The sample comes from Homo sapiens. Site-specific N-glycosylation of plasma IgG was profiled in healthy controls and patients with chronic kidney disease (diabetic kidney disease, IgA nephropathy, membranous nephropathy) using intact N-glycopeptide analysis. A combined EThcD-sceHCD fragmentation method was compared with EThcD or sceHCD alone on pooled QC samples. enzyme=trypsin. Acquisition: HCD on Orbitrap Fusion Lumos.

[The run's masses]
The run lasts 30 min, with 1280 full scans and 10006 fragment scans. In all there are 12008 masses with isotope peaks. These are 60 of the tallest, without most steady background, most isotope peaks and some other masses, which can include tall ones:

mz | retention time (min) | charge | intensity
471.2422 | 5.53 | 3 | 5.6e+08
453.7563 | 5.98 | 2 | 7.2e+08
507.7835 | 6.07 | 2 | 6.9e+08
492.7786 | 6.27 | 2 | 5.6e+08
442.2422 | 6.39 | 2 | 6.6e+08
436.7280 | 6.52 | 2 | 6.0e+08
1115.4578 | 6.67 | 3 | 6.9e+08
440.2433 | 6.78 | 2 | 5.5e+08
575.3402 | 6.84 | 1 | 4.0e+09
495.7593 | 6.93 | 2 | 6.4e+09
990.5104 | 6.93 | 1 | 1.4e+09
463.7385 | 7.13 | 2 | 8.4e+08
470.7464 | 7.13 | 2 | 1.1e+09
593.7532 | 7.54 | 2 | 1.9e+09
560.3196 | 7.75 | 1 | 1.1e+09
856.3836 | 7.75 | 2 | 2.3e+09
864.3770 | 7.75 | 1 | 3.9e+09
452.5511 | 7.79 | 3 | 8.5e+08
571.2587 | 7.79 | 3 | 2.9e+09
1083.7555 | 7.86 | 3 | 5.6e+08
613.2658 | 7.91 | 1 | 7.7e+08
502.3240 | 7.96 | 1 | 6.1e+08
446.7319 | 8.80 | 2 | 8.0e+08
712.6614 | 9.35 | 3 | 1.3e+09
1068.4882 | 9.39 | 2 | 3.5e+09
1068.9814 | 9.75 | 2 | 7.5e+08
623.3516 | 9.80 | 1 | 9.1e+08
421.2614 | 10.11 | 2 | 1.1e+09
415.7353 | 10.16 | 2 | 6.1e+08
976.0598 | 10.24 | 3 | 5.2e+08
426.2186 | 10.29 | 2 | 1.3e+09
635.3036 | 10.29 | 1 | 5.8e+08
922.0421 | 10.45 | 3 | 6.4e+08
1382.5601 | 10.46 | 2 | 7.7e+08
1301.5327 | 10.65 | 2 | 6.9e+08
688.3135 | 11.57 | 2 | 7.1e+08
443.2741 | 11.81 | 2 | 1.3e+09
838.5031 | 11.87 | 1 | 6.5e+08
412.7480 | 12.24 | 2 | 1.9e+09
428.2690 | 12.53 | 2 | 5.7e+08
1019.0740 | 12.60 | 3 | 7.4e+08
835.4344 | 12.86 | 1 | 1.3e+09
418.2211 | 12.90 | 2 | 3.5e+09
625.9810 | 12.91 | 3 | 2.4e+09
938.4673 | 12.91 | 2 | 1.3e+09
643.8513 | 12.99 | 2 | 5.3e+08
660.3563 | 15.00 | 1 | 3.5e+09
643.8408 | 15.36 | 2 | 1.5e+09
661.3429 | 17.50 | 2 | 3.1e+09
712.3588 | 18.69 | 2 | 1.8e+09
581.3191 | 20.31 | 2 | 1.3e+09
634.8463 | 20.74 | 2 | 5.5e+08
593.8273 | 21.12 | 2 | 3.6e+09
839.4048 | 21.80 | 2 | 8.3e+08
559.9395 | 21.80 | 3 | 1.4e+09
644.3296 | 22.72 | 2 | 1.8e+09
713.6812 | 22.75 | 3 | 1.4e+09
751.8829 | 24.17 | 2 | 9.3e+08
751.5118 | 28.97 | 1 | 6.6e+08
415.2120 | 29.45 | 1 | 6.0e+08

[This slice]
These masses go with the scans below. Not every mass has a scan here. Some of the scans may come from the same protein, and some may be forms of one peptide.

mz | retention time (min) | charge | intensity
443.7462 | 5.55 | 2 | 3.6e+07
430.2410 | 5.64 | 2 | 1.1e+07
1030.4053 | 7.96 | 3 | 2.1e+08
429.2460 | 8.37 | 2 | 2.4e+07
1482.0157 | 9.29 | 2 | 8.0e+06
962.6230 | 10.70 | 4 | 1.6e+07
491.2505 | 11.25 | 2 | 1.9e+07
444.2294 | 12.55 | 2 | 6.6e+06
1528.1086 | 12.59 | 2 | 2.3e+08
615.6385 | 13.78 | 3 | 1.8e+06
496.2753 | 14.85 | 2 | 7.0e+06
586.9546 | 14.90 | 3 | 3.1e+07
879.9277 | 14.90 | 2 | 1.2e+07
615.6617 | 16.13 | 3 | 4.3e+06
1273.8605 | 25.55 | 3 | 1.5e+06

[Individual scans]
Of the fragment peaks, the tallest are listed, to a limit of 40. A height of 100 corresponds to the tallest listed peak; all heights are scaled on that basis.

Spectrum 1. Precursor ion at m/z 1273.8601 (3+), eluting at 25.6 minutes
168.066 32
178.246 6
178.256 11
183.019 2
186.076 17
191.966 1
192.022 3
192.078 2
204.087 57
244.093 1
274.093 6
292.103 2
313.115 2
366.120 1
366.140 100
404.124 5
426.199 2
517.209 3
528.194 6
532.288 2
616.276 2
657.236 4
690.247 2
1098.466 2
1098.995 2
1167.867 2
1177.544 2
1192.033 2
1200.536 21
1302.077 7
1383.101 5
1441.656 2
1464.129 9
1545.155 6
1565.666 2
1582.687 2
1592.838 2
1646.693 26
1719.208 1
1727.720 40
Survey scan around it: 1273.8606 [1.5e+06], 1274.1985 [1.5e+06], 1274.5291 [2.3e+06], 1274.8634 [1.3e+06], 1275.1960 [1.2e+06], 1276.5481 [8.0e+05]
Peak assignments:
| m/z | ion |
|---|---|
| 532.288 | y4 |
| 244.093 | b2 +DQ |
| 404.124 | b3 +C(cam) |
| 517.209 | b4 +I |
| 616.276 | b5 +V |
| 168.066 | HexNAc-2H2O |
| 186.076 | HexNAc-H2O |
| 204.087 | HexNAc |
| 366.140 | HexHexNAc |
| 528.194 | Hex2HexNAc |
| 1098.995 | Y0++ |
| 1200.536 | Y1++ |
| 1302.077 | Y2++ |
| 1383.101 | Y3++ |
| 1464.129 | Y4++ |
| 1545.155 | Y5++ |
Best candidate: DQC(cam)IVDDITYNVNDTFHK, glycosylated (about 1623 Da of glycan, composition uncertain) (confidence 0.90)
Source protein: Fibronectin (FN1, P02751)

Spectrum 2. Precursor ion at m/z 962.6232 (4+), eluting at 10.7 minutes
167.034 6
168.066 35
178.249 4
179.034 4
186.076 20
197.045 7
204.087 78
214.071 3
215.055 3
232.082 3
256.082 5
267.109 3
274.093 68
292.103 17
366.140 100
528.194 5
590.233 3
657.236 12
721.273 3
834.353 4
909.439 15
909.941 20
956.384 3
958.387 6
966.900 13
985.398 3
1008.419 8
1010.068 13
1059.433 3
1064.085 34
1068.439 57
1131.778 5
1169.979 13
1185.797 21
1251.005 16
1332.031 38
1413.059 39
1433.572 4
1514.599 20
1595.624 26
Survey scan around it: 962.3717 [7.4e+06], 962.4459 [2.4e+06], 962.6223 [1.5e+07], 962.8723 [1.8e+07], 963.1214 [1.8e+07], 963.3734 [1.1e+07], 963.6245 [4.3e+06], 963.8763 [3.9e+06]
Peak assignments:
| m/z | ion |
|---|---|
| 985.398 | y8 |
| 267.109 | b2 +HE |
| 590.233 | b5 +EGH |
| 721.273 | b6 +M |
| 834.353 | b7 +L |
| 168.066 | HexNAc-2H2O |
| 186.076 | HexNAc-H2O |
| 204.087 | HexNAc |
| 274.093 | NeuAc-H2O |
| 292.103 | NeuAc |
| 366.140 | HexHexNAc |
| 528.194 | Hex2HexNAc |
| 657.236 | HexHexNAcNeuAc |
| 966.900 | Y0++ |
| 1068.439 | Y1++ |
| 1169.979 | Y2++ |
| 1251.005 | Y3++ |
| 1332.031 | Y4++ |
| 1413.059 | Y5++ |
Best candidate: HEEGHMLN(HexNAc4Hex5NeuAc1)C(cam)TC(cam)FGQGR picked at isotope +1 (confidence 0.90)
Source protein: Fibronectin (FN1, P02751)

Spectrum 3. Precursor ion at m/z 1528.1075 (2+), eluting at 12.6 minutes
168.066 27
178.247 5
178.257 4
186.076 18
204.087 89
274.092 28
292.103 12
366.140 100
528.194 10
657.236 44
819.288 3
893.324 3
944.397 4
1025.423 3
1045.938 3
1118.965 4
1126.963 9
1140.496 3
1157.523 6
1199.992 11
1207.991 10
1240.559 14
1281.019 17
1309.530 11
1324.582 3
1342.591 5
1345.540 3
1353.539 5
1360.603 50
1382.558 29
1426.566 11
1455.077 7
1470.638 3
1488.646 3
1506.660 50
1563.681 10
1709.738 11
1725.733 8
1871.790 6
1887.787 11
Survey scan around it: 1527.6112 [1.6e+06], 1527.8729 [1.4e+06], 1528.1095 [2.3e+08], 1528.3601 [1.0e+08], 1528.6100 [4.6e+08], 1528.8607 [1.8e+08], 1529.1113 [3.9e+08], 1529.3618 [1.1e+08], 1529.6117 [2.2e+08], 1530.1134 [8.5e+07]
Peak assignments: no assignments
Best candidate: not identified

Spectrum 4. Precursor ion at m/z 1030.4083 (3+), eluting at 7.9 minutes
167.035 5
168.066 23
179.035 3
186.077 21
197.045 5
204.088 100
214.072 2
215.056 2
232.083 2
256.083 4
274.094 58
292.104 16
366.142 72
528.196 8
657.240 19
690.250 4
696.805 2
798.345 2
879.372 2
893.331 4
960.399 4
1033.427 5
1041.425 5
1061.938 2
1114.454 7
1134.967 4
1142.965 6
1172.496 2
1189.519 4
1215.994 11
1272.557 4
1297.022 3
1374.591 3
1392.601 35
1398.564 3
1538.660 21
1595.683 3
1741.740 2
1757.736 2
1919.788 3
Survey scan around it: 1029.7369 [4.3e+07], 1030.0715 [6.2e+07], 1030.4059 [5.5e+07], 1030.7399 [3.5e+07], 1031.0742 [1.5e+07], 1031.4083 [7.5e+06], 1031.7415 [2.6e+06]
Peak assignments: no assignments
Best candidate: no reliable match

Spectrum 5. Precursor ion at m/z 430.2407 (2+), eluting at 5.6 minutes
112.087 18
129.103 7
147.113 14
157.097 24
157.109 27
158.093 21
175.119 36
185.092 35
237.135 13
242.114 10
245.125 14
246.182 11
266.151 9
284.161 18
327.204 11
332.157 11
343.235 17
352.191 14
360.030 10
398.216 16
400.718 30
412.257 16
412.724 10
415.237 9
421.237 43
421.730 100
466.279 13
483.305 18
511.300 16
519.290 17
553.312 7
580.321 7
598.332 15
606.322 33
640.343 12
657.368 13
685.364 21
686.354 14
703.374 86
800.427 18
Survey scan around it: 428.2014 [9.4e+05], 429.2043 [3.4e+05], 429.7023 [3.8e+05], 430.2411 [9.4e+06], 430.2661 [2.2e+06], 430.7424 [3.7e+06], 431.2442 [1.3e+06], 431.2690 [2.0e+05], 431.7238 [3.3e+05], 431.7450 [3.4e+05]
Peak assignments: no assignments
Best candidate: no peptide assigned

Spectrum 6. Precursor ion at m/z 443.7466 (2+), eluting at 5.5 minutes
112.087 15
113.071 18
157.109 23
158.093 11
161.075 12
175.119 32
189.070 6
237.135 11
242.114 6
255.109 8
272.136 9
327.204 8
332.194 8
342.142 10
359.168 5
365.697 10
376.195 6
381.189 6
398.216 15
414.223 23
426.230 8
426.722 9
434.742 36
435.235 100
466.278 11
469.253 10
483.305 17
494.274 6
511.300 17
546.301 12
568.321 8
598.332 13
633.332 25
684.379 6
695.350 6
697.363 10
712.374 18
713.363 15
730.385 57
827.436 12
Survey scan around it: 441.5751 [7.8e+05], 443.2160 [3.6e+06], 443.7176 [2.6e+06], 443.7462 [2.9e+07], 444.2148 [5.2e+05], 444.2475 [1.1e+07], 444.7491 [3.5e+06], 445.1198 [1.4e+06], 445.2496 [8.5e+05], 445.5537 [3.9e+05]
Peak assignments: no assignments
Best candidate: none found

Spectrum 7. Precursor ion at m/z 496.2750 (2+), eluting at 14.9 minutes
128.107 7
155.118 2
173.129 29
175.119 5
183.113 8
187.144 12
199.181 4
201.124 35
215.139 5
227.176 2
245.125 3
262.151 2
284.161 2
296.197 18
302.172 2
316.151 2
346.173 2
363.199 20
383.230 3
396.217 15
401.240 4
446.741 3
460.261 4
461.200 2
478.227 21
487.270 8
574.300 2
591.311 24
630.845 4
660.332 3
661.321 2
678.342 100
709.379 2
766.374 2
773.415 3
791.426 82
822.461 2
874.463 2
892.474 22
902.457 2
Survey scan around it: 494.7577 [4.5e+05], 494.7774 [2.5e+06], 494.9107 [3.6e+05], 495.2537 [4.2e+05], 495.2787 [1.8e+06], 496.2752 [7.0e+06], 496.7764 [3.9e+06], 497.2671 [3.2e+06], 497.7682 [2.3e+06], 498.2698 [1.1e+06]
Peak assignments: no assignments
Best candidate: unidentified

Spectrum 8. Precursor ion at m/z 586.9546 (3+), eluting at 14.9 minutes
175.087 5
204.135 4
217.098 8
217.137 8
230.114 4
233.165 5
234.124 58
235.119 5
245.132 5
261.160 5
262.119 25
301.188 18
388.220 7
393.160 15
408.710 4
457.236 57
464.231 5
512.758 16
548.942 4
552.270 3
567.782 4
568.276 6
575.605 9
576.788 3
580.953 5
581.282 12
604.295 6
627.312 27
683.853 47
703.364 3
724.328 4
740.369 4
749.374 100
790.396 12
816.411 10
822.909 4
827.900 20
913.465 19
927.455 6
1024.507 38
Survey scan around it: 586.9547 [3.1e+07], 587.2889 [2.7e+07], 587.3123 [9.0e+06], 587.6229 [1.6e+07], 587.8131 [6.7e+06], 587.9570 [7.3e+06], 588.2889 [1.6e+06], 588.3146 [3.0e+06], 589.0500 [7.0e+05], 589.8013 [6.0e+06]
Peak assignments:
| m/z | ion |
|---|---|
| 204.135 | y2 +GK |
| 301.188 | y3 +P |
| 388.220 | y4 +S |
| 604.295 | y6 +SE |
| 703.364 | y7 +V |
| 790.396 | y8 +S |
| 927.455 | y9 +H |
| 464.231 | y9++ |
| 1024.507 | y10 +P |
| 512.758 | y10++ |
| 576.788 | y11++ +Q |
| 627.312 | y12++ +T |
| 683.853 | y13++ +L |
| 749.374 | y14++ +M |
| 822.909 | y15++ +F |
| 548.942 | y15+++ |
| 262.119 | b2 +NF |
| 393.160 | b3 +M |
| 567.782 | y11-H2O++ |
| 568.276 | y11-NH3++ |
| 740.369 | y14-H2O++ |
| 234.124 | a2 |
| 580.953 | parent-H2O+++ |
| 581.282 | parent-NH3+++ |
| 217.137 | internal-ML-CO |
| 230.114 | internal-TQ |
| 235.119 | internal-PH |
| 245.132 | internal-ML |
Best candidate: NFMLTQPHSVSESPGK (confidence 0.99)
Source protein: Immunoglobulin lambda variable 6-57 (IGLV6-57, P01721)

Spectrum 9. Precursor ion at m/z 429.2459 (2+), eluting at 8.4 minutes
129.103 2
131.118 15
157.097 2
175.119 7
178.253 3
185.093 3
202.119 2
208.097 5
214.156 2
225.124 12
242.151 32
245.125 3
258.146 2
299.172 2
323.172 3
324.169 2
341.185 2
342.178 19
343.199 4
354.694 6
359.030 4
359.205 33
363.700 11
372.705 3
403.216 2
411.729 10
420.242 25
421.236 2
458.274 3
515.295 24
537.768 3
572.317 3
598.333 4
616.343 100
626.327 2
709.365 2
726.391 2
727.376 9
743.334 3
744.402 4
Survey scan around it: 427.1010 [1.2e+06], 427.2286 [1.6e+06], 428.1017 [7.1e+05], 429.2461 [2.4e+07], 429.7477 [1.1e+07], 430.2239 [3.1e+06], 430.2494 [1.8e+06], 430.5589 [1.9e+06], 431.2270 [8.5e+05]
Peak assignments: no assignments
Best candidate: no confident match

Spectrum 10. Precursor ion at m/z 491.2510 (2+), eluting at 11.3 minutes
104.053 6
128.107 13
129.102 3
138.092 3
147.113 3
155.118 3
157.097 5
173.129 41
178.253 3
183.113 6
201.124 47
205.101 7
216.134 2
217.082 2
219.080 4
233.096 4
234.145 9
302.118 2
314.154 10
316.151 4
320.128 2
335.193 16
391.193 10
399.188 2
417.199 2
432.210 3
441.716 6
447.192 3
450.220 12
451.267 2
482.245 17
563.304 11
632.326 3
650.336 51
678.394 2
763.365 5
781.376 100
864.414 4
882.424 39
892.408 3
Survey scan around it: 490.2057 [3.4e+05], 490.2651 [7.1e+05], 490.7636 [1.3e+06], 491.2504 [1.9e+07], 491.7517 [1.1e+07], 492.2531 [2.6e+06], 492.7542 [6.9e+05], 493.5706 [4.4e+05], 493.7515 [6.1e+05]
Peak assignments: no assignments
Best candidate: no reliable match

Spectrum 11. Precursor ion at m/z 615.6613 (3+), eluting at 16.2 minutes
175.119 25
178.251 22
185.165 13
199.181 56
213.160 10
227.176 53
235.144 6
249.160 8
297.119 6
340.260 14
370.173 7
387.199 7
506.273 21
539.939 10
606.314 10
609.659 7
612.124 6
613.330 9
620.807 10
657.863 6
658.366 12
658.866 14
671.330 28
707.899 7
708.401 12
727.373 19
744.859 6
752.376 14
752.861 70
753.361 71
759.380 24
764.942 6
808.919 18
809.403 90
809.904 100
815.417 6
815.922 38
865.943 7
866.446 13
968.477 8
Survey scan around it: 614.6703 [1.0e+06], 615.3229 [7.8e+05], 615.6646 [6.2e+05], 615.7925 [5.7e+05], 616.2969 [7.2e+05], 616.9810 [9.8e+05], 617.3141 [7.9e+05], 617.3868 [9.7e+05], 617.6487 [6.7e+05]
Peak assignments: no assignments
Best candidate: not identified

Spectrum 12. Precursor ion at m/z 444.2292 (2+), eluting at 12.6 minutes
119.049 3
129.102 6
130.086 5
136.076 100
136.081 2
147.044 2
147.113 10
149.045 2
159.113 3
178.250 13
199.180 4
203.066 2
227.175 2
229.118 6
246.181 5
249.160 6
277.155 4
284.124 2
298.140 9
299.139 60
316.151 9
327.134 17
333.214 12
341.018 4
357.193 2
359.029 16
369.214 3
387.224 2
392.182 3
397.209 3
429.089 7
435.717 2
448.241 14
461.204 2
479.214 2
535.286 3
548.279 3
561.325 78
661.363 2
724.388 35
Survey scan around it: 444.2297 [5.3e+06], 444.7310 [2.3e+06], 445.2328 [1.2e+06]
Peak assignments: no assignments
Best candidate: no peptide assigned

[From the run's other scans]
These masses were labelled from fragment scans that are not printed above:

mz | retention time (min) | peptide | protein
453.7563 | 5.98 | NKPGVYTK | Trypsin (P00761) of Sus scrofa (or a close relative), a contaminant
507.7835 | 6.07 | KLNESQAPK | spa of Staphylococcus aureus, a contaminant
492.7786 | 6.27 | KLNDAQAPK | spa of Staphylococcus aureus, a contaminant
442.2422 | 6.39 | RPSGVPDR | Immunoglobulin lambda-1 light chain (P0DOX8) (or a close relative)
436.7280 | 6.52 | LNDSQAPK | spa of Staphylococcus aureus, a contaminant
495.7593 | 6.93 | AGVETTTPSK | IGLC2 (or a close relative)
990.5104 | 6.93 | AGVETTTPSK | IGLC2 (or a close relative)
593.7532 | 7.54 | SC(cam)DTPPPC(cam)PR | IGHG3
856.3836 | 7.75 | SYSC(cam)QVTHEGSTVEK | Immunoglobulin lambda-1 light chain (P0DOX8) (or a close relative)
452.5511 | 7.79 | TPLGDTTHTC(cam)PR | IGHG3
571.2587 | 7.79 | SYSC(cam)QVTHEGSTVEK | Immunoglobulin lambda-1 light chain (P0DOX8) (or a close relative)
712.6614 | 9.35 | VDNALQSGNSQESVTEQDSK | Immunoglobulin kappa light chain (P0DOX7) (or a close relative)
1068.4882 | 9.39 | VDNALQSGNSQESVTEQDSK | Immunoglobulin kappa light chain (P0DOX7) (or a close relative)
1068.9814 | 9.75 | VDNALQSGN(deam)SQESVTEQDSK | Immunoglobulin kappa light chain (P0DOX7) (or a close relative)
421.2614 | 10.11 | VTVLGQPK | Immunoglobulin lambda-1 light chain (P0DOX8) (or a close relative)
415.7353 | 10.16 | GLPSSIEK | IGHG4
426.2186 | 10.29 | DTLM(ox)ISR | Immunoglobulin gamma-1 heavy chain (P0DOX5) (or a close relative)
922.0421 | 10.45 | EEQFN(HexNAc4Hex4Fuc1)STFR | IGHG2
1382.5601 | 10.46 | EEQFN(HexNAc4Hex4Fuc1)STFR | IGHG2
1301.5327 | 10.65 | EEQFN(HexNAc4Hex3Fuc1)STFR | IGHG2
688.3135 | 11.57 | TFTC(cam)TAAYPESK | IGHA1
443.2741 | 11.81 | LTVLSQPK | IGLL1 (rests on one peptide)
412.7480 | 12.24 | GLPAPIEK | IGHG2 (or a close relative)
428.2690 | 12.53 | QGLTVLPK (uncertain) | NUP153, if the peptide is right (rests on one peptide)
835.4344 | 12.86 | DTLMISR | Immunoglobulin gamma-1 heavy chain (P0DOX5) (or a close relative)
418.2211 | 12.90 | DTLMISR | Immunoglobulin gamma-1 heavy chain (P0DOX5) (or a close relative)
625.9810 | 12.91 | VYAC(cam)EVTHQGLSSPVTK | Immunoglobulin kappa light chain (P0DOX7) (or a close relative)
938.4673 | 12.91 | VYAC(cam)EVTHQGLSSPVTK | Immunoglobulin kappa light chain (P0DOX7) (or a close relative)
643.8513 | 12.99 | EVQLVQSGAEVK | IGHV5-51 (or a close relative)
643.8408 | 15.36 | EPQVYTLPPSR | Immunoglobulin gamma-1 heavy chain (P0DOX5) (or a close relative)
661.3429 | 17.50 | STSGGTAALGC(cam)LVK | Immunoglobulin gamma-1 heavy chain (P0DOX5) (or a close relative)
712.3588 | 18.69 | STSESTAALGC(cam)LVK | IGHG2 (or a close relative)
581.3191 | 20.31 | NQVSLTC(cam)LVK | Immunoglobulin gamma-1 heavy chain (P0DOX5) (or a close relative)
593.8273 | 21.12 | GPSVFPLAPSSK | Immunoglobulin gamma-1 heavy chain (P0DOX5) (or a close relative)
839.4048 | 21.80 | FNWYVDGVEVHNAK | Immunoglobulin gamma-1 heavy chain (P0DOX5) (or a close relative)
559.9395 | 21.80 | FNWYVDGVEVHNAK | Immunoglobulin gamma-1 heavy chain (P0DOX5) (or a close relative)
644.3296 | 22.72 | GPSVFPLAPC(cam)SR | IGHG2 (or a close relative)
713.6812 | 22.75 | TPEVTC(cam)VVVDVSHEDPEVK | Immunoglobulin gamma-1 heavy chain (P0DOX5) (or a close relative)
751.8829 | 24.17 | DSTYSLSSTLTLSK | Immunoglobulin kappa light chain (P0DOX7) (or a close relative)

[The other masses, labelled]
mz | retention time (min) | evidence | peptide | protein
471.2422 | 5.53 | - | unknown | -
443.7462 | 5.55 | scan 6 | unknown | -
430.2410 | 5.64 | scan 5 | unknown | -
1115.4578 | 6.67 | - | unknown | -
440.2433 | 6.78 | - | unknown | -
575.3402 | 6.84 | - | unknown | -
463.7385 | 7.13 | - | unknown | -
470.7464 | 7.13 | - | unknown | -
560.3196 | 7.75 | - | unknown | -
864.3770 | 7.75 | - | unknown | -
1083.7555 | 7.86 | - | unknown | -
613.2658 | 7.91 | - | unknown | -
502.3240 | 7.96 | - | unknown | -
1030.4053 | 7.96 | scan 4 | unknown | -
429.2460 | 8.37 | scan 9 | unknown | -
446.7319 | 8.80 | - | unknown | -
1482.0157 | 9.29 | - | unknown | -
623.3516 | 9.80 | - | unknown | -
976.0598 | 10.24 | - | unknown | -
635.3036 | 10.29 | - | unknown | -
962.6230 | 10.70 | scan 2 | HEEGHMLN(HexNAc4Hex5NeuAc1)C(cam)TC(cam)FGQGR picked at isotope +1 | FN1
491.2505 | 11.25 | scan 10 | unknown | -
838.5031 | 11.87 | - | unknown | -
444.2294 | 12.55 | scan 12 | unknown | -
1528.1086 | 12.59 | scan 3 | unknown | -
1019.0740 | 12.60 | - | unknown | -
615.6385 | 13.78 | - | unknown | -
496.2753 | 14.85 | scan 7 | unknown | -
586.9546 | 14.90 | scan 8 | NFMLTQPHSVSESPGK | IGLV6-57
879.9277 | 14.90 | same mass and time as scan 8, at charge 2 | NFMLTQPHSVSESPGK | IGLV6-57
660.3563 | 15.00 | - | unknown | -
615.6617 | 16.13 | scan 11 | unknown | -
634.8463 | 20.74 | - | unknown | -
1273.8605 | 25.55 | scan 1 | DQC(cam)IVDDITYNVNDTFHK, glycosylated (about 1623 Da of glycan, composition uncertain) | FN1
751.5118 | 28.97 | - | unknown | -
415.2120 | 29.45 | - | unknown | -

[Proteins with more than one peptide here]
- Scans 1 and 2: 2 peptides of Fibronectin (FN1, P02751). These scans cover residues 516-533 and 535-550 of its 2477 residues.